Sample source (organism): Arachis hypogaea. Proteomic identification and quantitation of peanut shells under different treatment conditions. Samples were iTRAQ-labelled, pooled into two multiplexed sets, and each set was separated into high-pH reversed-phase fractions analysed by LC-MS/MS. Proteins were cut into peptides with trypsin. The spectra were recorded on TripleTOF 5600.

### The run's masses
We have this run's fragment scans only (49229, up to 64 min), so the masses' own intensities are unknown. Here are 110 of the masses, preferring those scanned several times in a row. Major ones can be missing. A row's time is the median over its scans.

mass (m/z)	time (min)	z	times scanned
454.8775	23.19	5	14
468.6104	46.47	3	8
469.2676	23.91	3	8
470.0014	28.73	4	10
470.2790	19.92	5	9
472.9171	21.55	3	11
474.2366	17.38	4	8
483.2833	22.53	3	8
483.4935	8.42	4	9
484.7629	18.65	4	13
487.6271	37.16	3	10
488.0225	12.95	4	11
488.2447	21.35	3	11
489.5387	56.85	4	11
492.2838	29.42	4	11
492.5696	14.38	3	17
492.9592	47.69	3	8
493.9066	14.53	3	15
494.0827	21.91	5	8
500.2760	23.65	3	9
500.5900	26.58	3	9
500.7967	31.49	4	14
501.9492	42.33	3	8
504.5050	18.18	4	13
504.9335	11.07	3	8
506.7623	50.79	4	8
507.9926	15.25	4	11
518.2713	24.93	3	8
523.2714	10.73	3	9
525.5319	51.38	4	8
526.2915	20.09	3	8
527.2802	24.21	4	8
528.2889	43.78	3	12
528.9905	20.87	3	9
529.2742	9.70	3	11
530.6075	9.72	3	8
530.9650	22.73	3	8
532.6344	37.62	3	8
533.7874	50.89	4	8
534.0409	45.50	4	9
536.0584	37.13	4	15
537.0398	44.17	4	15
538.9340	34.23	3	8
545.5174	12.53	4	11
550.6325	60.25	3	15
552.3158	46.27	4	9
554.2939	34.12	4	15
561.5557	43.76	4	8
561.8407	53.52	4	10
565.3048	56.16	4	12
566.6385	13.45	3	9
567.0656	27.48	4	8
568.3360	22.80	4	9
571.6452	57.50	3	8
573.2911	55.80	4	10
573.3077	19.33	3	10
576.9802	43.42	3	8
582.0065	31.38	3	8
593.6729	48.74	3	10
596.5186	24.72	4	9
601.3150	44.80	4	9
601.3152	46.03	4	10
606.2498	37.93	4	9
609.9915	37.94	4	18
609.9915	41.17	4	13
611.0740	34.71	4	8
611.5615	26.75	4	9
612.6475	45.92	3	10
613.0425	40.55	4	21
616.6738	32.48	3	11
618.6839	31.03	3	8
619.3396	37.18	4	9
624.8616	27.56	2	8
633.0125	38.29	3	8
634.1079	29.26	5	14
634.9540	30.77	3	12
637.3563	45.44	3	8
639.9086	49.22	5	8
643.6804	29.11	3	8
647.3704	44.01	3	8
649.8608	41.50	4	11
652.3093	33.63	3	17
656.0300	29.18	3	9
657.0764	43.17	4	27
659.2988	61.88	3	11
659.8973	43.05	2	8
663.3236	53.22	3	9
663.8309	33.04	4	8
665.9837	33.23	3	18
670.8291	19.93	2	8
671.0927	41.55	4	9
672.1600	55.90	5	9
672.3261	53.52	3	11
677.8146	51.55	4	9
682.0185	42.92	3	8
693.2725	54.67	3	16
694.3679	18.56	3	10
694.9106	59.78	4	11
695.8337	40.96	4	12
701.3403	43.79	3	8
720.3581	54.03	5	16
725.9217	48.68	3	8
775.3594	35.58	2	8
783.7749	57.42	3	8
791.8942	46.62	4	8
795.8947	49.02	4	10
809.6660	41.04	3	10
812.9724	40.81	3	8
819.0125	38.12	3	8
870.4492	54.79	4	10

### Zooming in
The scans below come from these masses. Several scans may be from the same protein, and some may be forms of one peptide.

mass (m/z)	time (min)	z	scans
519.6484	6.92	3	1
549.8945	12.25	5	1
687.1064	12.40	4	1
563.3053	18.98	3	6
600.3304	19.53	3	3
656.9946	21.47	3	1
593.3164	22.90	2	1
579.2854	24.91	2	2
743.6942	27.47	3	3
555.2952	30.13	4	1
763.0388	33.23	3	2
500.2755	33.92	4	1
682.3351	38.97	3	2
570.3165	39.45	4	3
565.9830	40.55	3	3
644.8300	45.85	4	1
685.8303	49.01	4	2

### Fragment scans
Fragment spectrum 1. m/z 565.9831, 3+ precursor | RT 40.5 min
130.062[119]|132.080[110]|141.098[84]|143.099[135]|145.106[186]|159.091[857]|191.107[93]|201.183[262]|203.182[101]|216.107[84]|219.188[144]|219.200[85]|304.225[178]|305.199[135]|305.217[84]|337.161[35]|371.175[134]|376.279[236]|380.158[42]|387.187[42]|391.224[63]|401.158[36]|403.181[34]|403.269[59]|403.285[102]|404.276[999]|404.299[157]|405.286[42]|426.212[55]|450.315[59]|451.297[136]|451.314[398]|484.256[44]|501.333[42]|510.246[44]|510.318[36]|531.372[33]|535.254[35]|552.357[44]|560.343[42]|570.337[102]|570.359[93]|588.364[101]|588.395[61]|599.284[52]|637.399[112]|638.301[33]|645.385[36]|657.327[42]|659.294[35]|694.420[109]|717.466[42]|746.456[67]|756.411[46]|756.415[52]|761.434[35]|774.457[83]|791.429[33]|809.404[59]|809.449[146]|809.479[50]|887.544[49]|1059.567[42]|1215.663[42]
Identified fragments: 404.276 b1 | 159.091 Imm-W | 451.314 y1 | 376.279 a1 | 809.449 y4 | 371.175 int. PSW | 637.399 y2 | 694.420 y3 | 588.364 b3 | 570.359 b3-H2O | 305.217 whole tag | 774.457 b4 | 746.456 a4 | 599.284 int. PSWLD | 756.415 b4-H2O | 887.544 b5 | 484.256 int. PSWL | 405.286 b1 13C | 1059.567 b7 | 501.333 b2 | 791.429 y4-H2O
Best candidate: (+304.21)-VPSWLDGWK(+304.21)
Certainty: 99%
Close rivals: none found
Source protein: Multiple inositol polyphosphate phosphatase 1 (Ahy_A10g047693, A0A445B383)

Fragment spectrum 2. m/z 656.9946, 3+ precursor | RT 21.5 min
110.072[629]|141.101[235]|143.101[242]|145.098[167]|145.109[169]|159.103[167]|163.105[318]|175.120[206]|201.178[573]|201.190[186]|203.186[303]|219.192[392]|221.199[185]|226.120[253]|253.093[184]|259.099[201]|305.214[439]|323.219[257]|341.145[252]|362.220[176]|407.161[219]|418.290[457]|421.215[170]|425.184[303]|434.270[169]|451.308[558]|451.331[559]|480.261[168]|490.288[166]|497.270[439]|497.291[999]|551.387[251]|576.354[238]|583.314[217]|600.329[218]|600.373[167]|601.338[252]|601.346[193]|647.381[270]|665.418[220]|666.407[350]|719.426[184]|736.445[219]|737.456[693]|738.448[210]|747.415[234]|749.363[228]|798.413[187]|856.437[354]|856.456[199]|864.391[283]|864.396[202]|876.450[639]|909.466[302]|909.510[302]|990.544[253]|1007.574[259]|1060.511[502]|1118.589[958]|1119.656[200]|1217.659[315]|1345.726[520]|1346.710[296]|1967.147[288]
Identified fragments: 497.291 y4 | 110.072 Imm-H | 1060.511 y9 | 418.290 b1 | 305.214 whole tag | 909.510 b6 | 647.381 b4 | 341.145 int. DPQ | 576.354 b3 | 749.363 y6 | 175.120 y1 | 864.396 y7 | 480.261 y4-NH3
Best candidate: (+304.21)-LSAAFDPVDHDPQPR
Certainty: 99%
Close rivals: none found
Source protein: Axial regulator YABBY 2 (Ahy_A08g039576, A0A445BWP9)
Another precursor seems to contribute: (+304.21)-GTHFEIQVQPQDTVADVK(+304.21), charge 4, m/z 655.84; its peaks: 600.329 b3 | 665.418 y3 | 736.445 y4 | 747.415 b4 | 876.450 b5

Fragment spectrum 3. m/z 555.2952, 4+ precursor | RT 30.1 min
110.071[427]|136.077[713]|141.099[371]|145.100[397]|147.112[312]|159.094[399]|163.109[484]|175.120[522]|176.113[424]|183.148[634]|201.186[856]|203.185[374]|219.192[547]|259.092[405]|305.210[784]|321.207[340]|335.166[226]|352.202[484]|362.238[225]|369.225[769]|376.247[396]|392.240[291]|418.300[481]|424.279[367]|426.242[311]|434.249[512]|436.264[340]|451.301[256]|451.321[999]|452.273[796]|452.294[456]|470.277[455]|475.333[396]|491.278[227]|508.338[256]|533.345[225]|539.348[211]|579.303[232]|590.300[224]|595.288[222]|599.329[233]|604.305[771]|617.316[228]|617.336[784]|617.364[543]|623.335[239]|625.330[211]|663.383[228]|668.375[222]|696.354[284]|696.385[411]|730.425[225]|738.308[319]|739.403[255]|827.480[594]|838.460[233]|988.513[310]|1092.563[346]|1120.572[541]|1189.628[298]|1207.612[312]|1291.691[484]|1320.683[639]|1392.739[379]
Identified fragments: 452.273 b1 | 305.210 whole tag | 617.336 y5 | 604.305 b8++ | 369.225 y3 | 1320.683 b9 | 827.480 y7 | 1120.572 b7 | 175.120 y1 | 352.202 y3-NH3 | 470.277 y4 | 424.279 a1 | 1092.563 a7 | 1207.612 b8 | 696.354 b10++ | 599.329 y5-H2O | 730.425 y6 | 595.288 b8-H2O++
Best candidate: (+304.21)-FPGRDNESLAPIFTPPR
Certainty: 99%
Close rivals: none found
Source protein: TOM1-like protein (Ahy_B05g078716, A0A444Z7S9)

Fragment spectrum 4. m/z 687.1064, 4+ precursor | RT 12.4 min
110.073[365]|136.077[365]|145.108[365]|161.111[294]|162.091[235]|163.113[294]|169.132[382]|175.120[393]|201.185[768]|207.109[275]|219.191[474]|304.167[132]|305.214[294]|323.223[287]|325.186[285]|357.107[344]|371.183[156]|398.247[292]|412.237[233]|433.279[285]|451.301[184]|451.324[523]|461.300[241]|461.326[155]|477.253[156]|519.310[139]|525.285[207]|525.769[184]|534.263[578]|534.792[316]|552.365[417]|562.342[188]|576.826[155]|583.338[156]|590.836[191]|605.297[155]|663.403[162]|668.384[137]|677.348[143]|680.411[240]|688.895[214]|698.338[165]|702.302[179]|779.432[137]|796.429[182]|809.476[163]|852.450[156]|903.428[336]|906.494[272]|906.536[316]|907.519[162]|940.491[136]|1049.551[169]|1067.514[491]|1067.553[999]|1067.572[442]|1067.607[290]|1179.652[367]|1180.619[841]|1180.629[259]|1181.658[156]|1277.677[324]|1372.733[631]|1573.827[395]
Identified fragments: 1067.553 b6 | 534.263 b6++ | 451.324 y1 | 552.365 y2 | 1573.827 b11-H2O | 110.073 Imm-H | 1277.677 b8 | 906.536 y5 | 305.214 whole tag | 325.186 int. PVQ | 1180.629 b7 | 680.411 y3 | 412.237 b4++ | 688.895 b9++ | 525.285 b6-H2O++ | 590.836 b7++ | 525.769 b6-NH3++ | 796.429 b11++ | 1049.551 b6-H2O | 809.476 y4 | 663.403 y3-NH3 | 461.326 b1
Best candidate: (+304.21)-RPQHEDIPVQSFTPEQTK(+304.21)
Certainty: 99%
Close rivals: none found
Source protein: TOM1-like protein (Ahy_B05g078716, A0A444Z7S9)

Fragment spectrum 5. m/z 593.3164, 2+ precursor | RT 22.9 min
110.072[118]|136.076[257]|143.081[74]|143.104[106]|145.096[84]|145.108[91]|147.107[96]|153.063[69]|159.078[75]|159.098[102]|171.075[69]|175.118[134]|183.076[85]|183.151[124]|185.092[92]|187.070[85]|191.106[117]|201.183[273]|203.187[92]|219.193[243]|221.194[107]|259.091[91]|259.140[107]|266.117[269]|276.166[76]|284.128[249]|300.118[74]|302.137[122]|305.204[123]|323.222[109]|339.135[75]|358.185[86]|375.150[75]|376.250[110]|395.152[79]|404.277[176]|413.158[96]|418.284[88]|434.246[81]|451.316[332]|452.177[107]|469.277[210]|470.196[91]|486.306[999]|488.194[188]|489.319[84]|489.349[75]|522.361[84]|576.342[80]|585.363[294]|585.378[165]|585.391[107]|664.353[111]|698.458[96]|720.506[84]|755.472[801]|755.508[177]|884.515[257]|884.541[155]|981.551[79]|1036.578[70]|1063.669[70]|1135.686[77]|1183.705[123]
Identified fragments: 486.306 y4 | 755.472 y7 | 884.515 y8 | 284.128 b3-H2O | 469.277 y4-NH3 | 488.194 b5 | 585.378 y5 | 175.118 y1 | 302.137 b3 | 259.140 y2-NH3 | 413.158 b4-H2O | 698.458 y6 | 470.196 b5-H2O | 183.076 b2-H2O | 434.246 y8-NH3++ | 276.166 y2 | 375.150 int. STEG
Best candidate: (+42.01)-ASTEGLVPITR
Certainty: 99%
Close rivals: none found
Source protein: GOLD domain-containing protein (Ahy_B02g058010, A0A445ADL0)

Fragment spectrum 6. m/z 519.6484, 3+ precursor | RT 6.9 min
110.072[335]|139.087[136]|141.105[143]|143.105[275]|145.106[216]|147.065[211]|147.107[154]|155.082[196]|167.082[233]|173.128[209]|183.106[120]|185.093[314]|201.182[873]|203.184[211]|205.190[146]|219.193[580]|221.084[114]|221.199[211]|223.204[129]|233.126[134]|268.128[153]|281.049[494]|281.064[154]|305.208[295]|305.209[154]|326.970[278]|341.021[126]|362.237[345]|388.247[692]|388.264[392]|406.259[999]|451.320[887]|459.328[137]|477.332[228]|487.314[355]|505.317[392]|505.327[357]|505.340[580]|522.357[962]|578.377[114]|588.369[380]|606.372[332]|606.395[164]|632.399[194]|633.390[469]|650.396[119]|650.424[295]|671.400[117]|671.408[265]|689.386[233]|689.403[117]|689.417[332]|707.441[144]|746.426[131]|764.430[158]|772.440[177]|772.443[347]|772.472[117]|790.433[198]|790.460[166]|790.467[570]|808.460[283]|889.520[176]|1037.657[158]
Identified fragments: 406.259 b1 | 522.357 y2 | 451.320 y1 | 633.390 y3-NH3 | 588.369 b3-H2O | 505.327 b2 | 487.314 b2-H2O | 606.372 b3 | 689.417 b4-H2O | 650.424 y3 | 808.460 b5 | 477.332 a2 | 632.399 y3-H2O | 889.520 b6-H2O | 790.460 b5-H2O | 305.209 whole tag | 707.441 b4 | 578.377 a3
Best candidate: (+304.21)-TVTTTVQAK(+304.21)
Certainty: 99%
Close rivals: none found
Source protein: Uncharacterized protein (Ahy_A07g036459, A0A445CG83)

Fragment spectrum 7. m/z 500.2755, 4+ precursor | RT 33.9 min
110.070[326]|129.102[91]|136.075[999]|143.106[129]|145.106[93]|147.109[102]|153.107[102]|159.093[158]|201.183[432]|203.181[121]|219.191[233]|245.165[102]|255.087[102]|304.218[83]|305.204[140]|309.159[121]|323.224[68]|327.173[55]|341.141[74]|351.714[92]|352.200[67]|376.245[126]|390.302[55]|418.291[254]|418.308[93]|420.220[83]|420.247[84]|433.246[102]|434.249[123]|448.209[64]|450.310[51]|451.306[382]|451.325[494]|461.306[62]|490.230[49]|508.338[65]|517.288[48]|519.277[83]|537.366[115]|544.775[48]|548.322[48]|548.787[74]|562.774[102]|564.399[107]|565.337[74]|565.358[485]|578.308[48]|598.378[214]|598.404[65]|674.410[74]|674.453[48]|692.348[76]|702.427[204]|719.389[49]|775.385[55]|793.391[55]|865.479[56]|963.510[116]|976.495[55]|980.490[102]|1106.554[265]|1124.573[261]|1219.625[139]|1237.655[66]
Identified fragments: 136.075 Imm-Y | 451.325 y1 | 565.358 b2 | 110.070 Imm-H | 1106.554 b7-H2O | 1124.573 b7 | 418.291 b1 | 598.378 y2 | 702.427 b3 | 1219.625 b8-H2O | 963.510 b5-NH3 | 537.366 a2 | 433.246 b4++ | 562.774 b7++ | 980.490 b5 | 351.714 b3++ | 519.277 b6++ | 692.348 b9-NH3++ | 674.410 a3 | 1237.655 b8 | 865.479 b4 | 390.302 a1
Best candidate: (+304.21)-IFHYN(+0.98)GSLYFK(+304.21)
Certainty: 95%
Close rivals: none found
Source protein: Eukaryotic translation initiation factor 2A (Ahy_B10g102878, A0A444X2Q7)

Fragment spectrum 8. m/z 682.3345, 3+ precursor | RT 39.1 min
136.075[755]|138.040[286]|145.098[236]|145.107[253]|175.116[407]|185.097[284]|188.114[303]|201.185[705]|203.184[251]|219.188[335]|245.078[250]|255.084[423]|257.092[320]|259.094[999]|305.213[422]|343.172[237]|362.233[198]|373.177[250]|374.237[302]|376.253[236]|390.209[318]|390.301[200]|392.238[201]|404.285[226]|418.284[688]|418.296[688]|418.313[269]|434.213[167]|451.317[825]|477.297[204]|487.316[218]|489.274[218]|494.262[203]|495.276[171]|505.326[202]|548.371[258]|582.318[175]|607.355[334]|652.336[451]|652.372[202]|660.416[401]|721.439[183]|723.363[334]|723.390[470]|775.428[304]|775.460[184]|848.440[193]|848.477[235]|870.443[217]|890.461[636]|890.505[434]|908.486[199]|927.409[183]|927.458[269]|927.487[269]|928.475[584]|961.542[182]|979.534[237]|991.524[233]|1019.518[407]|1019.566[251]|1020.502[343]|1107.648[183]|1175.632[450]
Identified fragments: 136.075 Imm-Y | 418.296 b1 | 890.461 b5 | 723.390 y6 | 652.336 y5 | 1175.632 b8 | 305.213 whole tag | 1019.518 b6 | 175.116 y1 | 660.416 b3 | 390.209 y3 | 927.458 y8 | 373.177 y3-NH3 | 991.524 a6 | 489.274 y4 | 870.443 y7 | 390.301 a1 | 775.460 b4
Best candidate: (+304.21)-LLEDDEVGFAYVSQR
Certainty: 99%
Close rivals: none found
Source protein: Anthranilate phosphoribosyltransferase (Ahy_A03g011145, A0A445DPT5)

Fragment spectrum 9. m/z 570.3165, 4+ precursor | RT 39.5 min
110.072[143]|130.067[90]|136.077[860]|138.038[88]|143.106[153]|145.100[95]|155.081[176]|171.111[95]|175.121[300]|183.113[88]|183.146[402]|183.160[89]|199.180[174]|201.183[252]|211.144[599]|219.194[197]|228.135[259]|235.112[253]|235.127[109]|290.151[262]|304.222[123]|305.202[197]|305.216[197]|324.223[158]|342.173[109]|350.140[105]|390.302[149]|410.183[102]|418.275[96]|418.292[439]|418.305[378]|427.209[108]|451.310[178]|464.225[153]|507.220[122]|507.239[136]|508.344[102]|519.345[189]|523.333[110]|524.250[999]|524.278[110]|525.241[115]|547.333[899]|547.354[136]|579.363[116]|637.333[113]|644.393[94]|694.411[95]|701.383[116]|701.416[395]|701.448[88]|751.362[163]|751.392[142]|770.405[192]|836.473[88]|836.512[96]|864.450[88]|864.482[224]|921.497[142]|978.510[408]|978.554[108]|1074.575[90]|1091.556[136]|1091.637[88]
Identified fragments: 524.250 y4 | 547.333 b2 | 136.077 Imm-Y | 211.144 int. PL | 418.292 b1 | 978.510 y9 | 183.146 int. PL-CO | 701.416 b4 | 175.121 y1 | 290.151 y2 | 228.135 int. IN | 864.482 b5 | 305.216 whole tag | 519.345 a2 | 155.081 int. PG | 390.302 a1 | 110.072 Imm-H | 751.392 y6 | 921.497 y8 | 507.239 y4-NH3 | 1091.556 y10 | 637.333 y5 | 342.173 int. GGIN | 427.209 y3 | 410.183 y3-NH3 | 171.111 int. IG | 644.393 b3 | 1074.575 b7 | 836.473 a5
Best candidate: (+304.21)-LEPGYPLIIGGINIPHDR
Certainty: 99%
Close rivals: none found
Source protein: 2-C-methyl-D-erythritol 2,4-cyclodiphosphate synthase (Ahy_B05g078920, A0A444Z8G1)

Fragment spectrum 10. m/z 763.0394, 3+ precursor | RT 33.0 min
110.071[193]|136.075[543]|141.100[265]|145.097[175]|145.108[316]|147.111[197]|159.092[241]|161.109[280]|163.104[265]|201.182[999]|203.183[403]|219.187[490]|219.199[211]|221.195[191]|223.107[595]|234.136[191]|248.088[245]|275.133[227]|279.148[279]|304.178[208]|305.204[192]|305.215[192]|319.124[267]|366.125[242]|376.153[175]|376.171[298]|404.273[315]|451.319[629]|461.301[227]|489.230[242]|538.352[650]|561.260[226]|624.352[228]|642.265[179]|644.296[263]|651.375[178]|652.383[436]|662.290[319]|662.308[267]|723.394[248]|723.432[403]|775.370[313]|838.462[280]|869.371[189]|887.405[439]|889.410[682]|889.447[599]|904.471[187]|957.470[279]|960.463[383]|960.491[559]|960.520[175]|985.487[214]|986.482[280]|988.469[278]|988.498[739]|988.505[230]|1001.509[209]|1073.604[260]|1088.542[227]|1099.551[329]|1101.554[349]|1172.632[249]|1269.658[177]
Identified fragments: 538.352 y2 | 451.319 y1 | 652.383 y3 | 723.432 y4 | 404.273 b1 | 305.215 whole tag
Best candidate: (+304.21)-VSDADSNSNANANANSK(+304.21)
Certainty: 85%
Close rivals: none found

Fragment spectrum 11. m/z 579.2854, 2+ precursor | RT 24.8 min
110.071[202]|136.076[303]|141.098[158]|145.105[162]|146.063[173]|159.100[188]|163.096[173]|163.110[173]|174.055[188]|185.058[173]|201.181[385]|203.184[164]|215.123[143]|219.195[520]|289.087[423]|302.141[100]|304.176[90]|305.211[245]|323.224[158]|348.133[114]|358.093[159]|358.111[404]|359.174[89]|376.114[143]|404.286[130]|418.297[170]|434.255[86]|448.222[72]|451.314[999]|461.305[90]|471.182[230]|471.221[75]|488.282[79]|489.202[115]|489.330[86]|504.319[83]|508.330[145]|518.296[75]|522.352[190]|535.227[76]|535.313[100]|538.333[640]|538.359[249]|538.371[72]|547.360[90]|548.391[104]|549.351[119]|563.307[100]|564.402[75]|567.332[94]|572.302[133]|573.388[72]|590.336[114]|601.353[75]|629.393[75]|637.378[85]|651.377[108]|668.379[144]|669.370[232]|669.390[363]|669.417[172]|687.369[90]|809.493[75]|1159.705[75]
Identified fragments: 451.314 y1 | 289.087 b2 | 358.111 b3-H2O | 669.390 y3 | 538.359 y2 | 305.211 whole tag | 471.182 b4-H2O | 174.055 b1 | 146.063 a1 | 376.114 b3 | 489.202 b4 | 348.133 a3 | 651.377 y3-H2O
Best candidate: (+42.01)-MDSIMSK(+304.21)
Certainty: 99%
Close rivals: none found
Source protein: Endoplasmic reticulum-Golgi intermediate compartment protein (Ahy_A07g035641, A0A445CE87)

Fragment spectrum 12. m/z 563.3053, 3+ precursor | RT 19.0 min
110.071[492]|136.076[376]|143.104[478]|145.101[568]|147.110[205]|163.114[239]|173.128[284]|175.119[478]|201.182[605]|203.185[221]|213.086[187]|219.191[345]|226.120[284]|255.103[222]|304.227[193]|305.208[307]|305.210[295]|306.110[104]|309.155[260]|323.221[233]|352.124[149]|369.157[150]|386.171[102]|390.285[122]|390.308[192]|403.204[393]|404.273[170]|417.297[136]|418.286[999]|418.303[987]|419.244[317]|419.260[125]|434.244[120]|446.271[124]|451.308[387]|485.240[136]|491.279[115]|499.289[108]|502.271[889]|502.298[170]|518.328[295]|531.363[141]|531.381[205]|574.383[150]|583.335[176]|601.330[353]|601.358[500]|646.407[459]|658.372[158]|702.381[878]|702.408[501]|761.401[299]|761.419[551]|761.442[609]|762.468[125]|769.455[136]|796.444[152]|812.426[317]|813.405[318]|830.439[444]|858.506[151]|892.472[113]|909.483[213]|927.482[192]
Identified fragments: 418.303 b1 | 502.271 y4 | 702.381 y6 | 761.442 b4 | 175.119 y1 | 646.407 b3 | 830.439 y7 | 403.204 y3 | 601.330 y5 | 813.405 y7-NH3 | 812.426 y7-H2O | 305.210 whole tag | 909.483 y8-H2O | 531.381 b2 | 390.308 a1 | 927.482 y8 | 858.506 b5 | 485.240 y4-NH3 | 386.171 y3-NH3
Best candidate: (+304.21)-LIDDPQTVVNNR
Certainty: 99%
Close rivals: none found
Source protein: TOM1-like protein (Ahy_B05g078716, A0A444Z7S9)

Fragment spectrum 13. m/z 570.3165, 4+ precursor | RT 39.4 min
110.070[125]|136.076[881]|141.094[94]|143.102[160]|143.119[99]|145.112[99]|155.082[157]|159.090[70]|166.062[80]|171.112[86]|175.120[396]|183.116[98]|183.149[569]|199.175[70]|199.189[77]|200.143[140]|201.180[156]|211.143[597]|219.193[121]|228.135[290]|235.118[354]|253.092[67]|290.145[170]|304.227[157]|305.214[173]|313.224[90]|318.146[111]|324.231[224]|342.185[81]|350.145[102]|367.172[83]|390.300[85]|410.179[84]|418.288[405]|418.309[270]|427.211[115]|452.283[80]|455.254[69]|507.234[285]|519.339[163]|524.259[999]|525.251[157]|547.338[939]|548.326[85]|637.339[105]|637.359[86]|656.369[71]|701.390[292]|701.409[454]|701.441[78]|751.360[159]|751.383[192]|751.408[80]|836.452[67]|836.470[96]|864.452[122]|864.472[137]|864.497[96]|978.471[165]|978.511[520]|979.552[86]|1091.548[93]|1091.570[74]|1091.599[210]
The same precursor as scan 9 and at about the same time. Recurring here: that scan's b5, y1, y2, y3, y4, y5, y6 and y9.
Identified fragments: 524.259 y4 | 547.338 b2 | 136.076 Imm-Y | 211.143 int. PL | 183.149 int. PL-CO | 978.511 y9 | 701.409 b4 | 418.288 b1 | 175.120 y1 | 235.118 int. PH | 228.135 int. IN | 507.234 y4-NH3 | 324.231 int. PLI | 1091.599 y10 | 751.383 y6 | 305.214 whole tag | 290.145 y2 | 519.339 a2 | 155.082 int. PG | 200.143 int. IN-CO | 864.472 b5 | 110.070 Imm-H | 427.211 y3 | 318.146 int. PGY | 637.339 y5 | 350.145 int. PHD | 143.119 int. IG-CO | 836.470 a5 | 171.112 int. IG | 390.300 a1 | 410.179 y3-NH3 | 253.092 int. HD
Best candidate: (+304.21)-LEPGYPLIIGGINIPHDR
Certainty: 99%
Close rivals: none found
Source protein: 2-C-methyl-D-erythritol 2,4-cyclodiphosphate synthase (Ahy_B05g078920, A0A444Z8G1)

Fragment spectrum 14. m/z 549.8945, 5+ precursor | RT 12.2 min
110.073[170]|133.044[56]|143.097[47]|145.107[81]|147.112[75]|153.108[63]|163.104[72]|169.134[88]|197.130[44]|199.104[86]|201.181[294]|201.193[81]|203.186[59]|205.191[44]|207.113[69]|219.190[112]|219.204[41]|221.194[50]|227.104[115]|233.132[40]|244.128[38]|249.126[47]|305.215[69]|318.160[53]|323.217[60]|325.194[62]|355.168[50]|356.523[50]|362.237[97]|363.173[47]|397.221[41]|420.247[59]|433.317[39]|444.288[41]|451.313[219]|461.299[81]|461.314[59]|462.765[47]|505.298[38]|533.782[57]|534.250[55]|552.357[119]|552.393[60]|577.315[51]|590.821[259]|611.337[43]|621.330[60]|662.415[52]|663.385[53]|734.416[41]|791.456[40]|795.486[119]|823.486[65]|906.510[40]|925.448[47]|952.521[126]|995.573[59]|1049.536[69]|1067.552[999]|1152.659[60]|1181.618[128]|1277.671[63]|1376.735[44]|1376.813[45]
Same neutral mass as scan 4, at another charge and at about the same time. The peaks in common include scan 4's b1, b6, b8, y1 and y2.
Identified fragments: 1067.552 b6 | 590.821 b7++ | 451.313 y1 | 110.073 Imm-H | 952.521 b5 | 795.486 a4 | 552.357 y2 | 227.104 int. PE | 169.134 int. PV-CO | 199.104 int. TP | 305.215 whole tag | 1049.536 b6-H2O | 823.486 b4 | 1277.671 b8 | 621.330 y8++ | 461.314 b1 | 663.385 y3-NH3 | 662.415 y3-H2O | 356.523 b6+++ | 363.173 int. PQH | 249.126 int. FT | 197.130 int. PV | 1376.735 b9 | 791.456 y4-H2O | 906.510 y5 | 433.317 a1
Best candidate: (+304.21)-RPQHEDIPVQSFTPEQTK(+304.21)
Certainty: 99%
Close rivals: none found
Source protein: TOM1-like protein (Ahy_B05g078716, A0A444Z7S9)

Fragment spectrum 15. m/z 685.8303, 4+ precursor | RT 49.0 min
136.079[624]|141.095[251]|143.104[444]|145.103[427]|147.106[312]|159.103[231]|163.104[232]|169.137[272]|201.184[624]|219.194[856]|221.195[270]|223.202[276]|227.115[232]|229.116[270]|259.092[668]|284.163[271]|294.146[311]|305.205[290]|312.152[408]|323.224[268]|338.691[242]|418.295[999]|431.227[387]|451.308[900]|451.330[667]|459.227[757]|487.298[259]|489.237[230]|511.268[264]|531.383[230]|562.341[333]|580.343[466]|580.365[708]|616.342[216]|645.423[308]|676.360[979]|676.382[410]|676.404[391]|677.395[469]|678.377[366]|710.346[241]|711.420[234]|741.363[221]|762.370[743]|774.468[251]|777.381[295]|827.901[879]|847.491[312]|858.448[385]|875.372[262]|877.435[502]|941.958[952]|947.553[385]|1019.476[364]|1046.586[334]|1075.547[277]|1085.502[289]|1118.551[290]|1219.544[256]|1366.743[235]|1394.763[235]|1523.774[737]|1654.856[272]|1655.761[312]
Identified fragments: 418.295 b1 | 941.958 b13++ | 451.308 y1 | 827.901 b11++ | 762.370 b10++ | 1523.774 b10 | 580.365 y2 | 136.079 Imm-Y | 877.435 b12++ | 858.448 y4 | 562.341 y2-H2O | 1654.856 b11 | 1394.763 b9 | 711.420 y3
Best candidate: (+304.21)-LAEQAERYEEMVEFMEK(+304.21)
Certainty: 99%
Close rivals: none found
Source protein: 14-3-3 domain-containing protein (Ahy_A07g033487, A0A445C9D4)

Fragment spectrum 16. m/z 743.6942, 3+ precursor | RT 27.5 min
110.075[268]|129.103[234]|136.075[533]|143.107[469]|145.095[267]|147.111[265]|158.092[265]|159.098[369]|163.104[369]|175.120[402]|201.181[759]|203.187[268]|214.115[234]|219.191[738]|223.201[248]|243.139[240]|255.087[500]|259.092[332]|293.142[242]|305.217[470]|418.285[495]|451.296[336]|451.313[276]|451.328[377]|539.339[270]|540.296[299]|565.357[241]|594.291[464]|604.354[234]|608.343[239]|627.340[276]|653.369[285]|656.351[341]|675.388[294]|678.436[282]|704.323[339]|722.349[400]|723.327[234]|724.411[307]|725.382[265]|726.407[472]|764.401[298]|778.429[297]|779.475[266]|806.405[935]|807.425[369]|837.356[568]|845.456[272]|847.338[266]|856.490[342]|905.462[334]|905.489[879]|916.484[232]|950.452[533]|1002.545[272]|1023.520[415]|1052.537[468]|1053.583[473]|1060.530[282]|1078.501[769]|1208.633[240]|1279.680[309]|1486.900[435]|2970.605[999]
Identified fragments: 806.405 b4 | 905.489 b5 | 1078.501 y11 | 837.356 y8 | 950.452 y9 | 305.217 whole tag | 1052.537 b6 | 594.291 y6 | 175.120 y1 | 722.349 y7 | 704.323 y7-H2O | 1279.680 b9 | 778.429 a4 | 1060.530 y11-H2O | 158.092 y1-NH3 | 1208.633 b8
Best candidate: (+42.01)-SK(+304.21)EDVFVGAIDQGTSSSR
Certainty: 99%
Close rivals: none found
Source protein: glycerol kinase (Ahy_B09g095669, A0A444XFP2)

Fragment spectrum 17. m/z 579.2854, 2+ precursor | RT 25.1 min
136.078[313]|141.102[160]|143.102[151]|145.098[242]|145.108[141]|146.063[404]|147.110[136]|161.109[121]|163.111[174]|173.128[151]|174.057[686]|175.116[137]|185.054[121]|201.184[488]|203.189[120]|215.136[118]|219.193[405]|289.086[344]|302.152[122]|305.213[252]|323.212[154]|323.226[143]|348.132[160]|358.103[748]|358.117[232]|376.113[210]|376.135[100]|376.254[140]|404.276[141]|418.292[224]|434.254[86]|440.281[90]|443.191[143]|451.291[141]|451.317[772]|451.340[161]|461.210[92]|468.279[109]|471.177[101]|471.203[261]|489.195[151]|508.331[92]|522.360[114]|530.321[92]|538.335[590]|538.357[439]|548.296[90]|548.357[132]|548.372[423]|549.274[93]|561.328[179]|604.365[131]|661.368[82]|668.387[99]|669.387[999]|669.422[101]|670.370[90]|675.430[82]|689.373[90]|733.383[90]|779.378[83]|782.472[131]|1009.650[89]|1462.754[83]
The same precursor as scan 11 and at about the same time. Recurring here: scan 11's b1, b2, b3, b4, y1, y2 and y3.
Identified fragments: 669.387 y3 | 451.317 y1 | 358.103 b3-H2O | 174.057 b1 | 538.357 y2 | 146.063 a1 | 289.086 b2 | 471.203 b4-H2O | 305.213 whole tag | 376.113 b3 | 348.132 a3 | 489.195 b4 | 782.472 y4 | 461.210 a4
Best candidate: (+42.01)-MDSIMSK(+304.21)
Certainty: 99%
Close rivals: none found
Source protein: Endoplasmic reticulum-Golgi intermediate compartment protein (Ahy_A07g035641, A0A445CE87)

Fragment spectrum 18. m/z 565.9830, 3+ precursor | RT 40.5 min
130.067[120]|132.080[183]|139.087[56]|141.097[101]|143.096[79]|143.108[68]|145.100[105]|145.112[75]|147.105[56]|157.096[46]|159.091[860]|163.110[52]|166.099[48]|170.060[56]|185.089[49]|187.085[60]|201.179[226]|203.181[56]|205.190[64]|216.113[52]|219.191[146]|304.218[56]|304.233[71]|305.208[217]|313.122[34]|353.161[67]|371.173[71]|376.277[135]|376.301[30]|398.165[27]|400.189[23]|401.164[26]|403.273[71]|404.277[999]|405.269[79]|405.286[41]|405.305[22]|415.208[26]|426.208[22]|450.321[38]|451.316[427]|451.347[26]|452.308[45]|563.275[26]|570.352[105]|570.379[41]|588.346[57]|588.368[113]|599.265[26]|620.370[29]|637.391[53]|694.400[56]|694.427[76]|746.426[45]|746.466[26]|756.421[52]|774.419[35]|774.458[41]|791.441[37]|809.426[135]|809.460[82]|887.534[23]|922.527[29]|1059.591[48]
Same precursor as scan 1 and at about the same time. Recurring here: that scan's b3, b4, b5, b7, y1, y2, y3 and y4.
Identified fragments: 404.277 b1 | 159.091 Imm-W | 451.316 y1 | 376.277 a1 | 588.368 b3 | 570.352 b3-H2O | 809.460 y4 | 694.427 y3 | 371.173 int. PSW | 353.161 int. PSW-H2O | 637.391 y2 | 756.421 b4-H2O | 185.089 int. PS | 1059.591 b7 | 157.096 int. PS-CO | 405.286 b1 13C | 774.458 b4 | 791.441 y4-H2O | 620.370 y2-NH3 | 922.527 y5 | 887.534 b5
Best candidate: (+304.21)-VPSWLDGWK(+304.21)
Certainty: 99%
Close rivals: none found
Source protein: Multiple inositol polyphosphate phosphatase 1 (Ahy_A10g047693, A0A445B383)

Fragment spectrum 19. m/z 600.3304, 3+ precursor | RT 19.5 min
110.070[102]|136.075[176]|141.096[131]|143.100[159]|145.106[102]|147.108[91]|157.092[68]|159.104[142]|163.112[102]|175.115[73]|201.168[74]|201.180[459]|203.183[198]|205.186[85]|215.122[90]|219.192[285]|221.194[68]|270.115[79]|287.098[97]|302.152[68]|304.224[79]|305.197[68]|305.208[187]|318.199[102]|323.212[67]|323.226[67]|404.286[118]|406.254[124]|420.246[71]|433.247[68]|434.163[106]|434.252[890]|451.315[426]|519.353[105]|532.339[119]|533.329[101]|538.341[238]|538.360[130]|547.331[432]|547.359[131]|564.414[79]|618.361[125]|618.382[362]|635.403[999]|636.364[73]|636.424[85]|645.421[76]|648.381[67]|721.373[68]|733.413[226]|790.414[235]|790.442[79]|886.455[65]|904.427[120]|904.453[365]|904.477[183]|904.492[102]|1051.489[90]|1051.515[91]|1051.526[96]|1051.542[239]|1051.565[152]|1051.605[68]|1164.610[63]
Identified fragments: 635.403 y3 | 434.252 b1 | 547.331 b2 | 451.315 y1 | 618.382 b3 | 1051.542 b7 | 538.341 y2 | 790.414 b5 | 733.413 b4 | 305.208 whole tag | 904.477 b6 | 406.254 a1 | 434.163 int. N(+0.98)GNF | 519.353 a2 | 318.199 y3++ | 287.098 int. N(+0.98)GN | 886.455 b6-H2O | 1164.610 b8
Best candidate: (+304.21)-EIAN(+0.98)GNFIPSK(+304.21)
Certainty: 98%
Close rivals: none found
Source protein: Multiple inositol polyphosphate phosphatase 1 (Ahy_A10g047693, A0A445B383)

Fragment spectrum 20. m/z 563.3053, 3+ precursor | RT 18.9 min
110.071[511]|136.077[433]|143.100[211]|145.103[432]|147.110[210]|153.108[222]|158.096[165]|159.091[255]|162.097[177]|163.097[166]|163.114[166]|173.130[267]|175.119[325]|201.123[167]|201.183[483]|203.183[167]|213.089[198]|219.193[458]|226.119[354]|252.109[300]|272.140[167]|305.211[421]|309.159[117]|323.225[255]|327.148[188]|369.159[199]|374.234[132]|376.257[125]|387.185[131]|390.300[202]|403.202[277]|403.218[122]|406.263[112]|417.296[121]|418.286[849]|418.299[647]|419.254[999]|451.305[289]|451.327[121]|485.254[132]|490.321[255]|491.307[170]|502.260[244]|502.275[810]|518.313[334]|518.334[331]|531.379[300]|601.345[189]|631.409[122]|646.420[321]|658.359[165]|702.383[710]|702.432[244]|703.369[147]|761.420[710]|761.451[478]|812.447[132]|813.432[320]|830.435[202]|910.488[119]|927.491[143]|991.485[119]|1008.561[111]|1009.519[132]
Same precursor as scan 12 and at about the same time. Recurring here: that scan's b3, y1, y3, y4, y5, y6, y7 and y8.
Identified fragments: 502.275 y4 | 702.383 y6 | 761.420 b4 | 418.299 b1 | 305.211 whole tag | 175.119 y1 | 646.420 b3 | 813.432 y7-NH3 | 531.379 b2 | 403.202 y3 | 830.435 y7 | 390.300 a1 | 601.345 y5 | 272.140 y2-NH3 | 158.096 y1-NH3 | 927.491 y8 | 485.254 y4-NH3 | 812.447 y7-H2O | 910.488 y8-NH3
Best candidate: (+304.21)-LIDDPQTVVNNR
Certainty: 99%
Close rivals: none found
Source protein: TOM1-like protein (Ahy_B05g078716, A0A444Z7S9)

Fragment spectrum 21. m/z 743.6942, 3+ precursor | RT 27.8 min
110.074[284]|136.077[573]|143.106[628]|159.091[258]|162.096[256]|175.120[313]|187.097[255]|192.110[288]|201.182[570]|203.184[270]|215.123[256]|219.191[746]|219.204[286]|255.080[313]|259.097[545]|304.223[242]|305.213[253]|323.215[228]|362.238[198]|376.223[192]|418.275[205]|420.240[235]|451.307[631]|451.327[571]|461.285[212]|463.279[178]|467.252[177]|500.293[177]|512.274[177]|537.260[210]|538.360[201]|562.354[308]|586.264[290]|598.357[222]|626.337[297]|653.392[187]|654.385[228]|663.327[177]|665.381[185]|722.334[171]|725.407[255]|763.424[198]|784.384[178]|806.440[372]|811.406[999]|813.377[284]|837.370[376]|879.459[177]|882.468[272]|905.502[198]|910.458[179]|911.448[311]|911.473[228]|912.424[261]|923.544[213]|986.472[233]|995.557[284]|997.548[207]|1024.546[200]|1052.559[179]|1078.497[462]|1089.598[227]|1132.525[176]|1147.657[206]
The same precursor as scan 16 and at about the same time. The peaks in common include scan 16's b5, b6, y1, y7, y8 and y11.
Identified fragments: 1078.497 y11 | 837.370 y8 | 806.440 b4 | 175.120 y1 | 562.354 b2 | 305.213 whole tag | 537.260 y5 | 905.502 b5 | 1052.559 b6 | 722.334 y7
Best candidate: (+42.01)-SK(+304.21)EDVFVGAIDQGTSSSR
Certainty: 90%
Close rivals: none found
Source protein: glycerol kinase (Ahy_B09g095669, A0A444XFP2)

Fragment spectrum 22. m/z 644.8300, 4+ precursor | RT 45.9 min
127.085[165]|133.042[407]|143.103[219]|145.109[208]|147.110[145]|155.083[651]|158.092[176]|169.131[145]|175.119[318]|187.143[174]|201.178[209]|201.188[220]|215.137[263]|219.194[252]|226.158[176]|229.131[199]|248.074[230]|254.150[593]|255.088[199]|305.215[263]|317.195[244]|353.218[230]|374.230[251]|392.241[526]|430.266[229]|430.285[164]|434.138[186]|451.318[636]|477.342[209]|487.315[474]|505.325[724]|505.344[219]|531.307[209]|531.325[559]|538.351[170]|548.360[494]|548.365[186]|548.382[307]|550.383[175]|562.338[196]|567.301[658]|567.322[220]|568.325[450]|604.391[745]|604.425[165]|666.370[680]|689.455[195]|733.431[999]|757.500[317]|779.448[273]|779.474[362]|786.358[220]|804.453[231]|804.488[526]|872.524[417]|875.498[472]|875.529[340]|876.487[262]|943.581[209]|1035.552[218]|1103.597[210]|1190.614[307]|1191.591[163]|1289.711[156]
Identified fragments: none made
Best candidate: unknown
Part of the spectrum fits: (+304.21)-SLVEAAC(+57.02)PGVVSC(+57.02)ADILTLAAR, charge 4, m/z 645.08; its peaks: 175.119 y1 | 317.195 y3 | 505.325 b2 | 531.325 y5 | 604.391 b3 | 733.431 b4 | 757.500 y7 | 804.488 b5 | 872.524 y8 | 1035.552 b7 | 1103.597 y10 | 1190.614 y11

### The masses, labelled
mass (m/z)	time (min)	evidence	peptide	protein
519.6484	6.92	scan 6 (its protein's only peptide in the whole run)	(+304.21)-TVTTTVQAK(+304.21)	Uncharacterized protein (A0A445CG83) (rests on one peptide)
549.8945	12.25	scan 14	(+304.21)-RPQHEDIPVQSFTPEQTK(+304.21)	TOM1-like protein (A0A444Z7S9)
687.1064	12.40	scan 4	(+304.21)-RPQHEDIPVQSFTPEQTK(+304.21)	TOM1-like protein (A0A444Z7S9)
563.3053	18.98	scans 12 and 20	(+304.21)-LIDDPQTVVNNR	TOM1-like protein (A0A444Z7S9)
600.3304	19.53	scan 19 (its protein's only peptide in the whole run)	(+304.21)-EIAN(+0.98)GNFIPSK(+304.21)	Multiple inositol polyphosphate phosphatase 1 (A0A445B383) (rests on one peptide)
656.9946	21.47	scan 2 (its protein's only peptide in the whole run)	(+304.21)-LSAAFDPVDHDPQPR	Axial regulator YABBY 2 (A0A445BWP9) (rests on one peptide)
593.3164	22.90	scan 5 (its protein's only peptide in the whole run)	(+42.01)-ASTEGLVPITR	GOLD domain-containing protein (A0A445ADL0) (rests on one peptide)
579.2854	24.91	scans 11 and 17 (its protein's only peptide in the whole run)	(+42.01)-MDSIMSK(+304.21)	Endoplasmic reticulum-Golgi intermediate compartment protein (A0A445CE87) (rests on one peptide)
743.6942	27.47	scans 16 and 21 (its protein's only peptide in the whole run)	(+42.01)-SK(+304.21)EDVFVGAIDQGTSSSR	glycerol kinase (A0A444XFP2) (rests on one peptide)
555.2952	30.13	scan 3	(+304.21)-FPGRDNESLAPIFTPPR	TOM1-like protein (A0A444Z7S9)
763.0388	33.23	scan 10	(+304.21)-VSDADSNSNANANANSK(+304.21)	-
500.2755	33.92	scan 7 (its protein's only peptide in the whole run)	(+304.21)-IFHYN(+0.98)GSLYFK(+304.21)	Eukaryotic translation initiation factor 2A (A0A444X2Q7) (rests on one peptide)
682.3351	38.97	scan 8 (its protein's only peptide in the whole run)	(+304.21)-LLEDDEVGFAYVSQR	Anthranilate phosphoribosyltransferase (A0A445DPT5) (rests on one peptide)
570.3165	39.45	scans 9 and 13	(+304.21)-LEPGYPLIIGGINIPHDR	2-C-methyl-D-erythritol 2,4-cyclodiphosphate synthase (A0A444Z8G1)
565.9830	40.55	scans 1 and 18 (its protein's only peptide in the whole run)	(+304.21)-VPSWLDGWK(+304.21)	Multiple inositol polyphosphate phosphatase 1 (A0A445B383) (rests on one peptide)
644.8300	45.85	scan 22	unknown	-
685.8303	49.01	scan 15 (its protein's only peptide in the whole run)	(+304.21)-LAEQAERYEEMVEFMEK(+304.21)	14-3-3 domain-containing protein (A0A445C9D4) (rests on one peptide)

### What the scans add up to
- Scans 1, 18 and 19: 2 peptides of Multiple inositol polyphosphate phosphatase 1 (Ahy_A10g047693, A0A445B383). These scans cover residues 140-150 and 203-211 of its 594 residues.
- Scans 3, 4, 12, 14 and 20: 3 peptides of TOM1-like protein (Ahy_B05g078716, A0A444Z7S9). These scans cover residues 132-143, 180-196 and 208-225 of its 392 residues.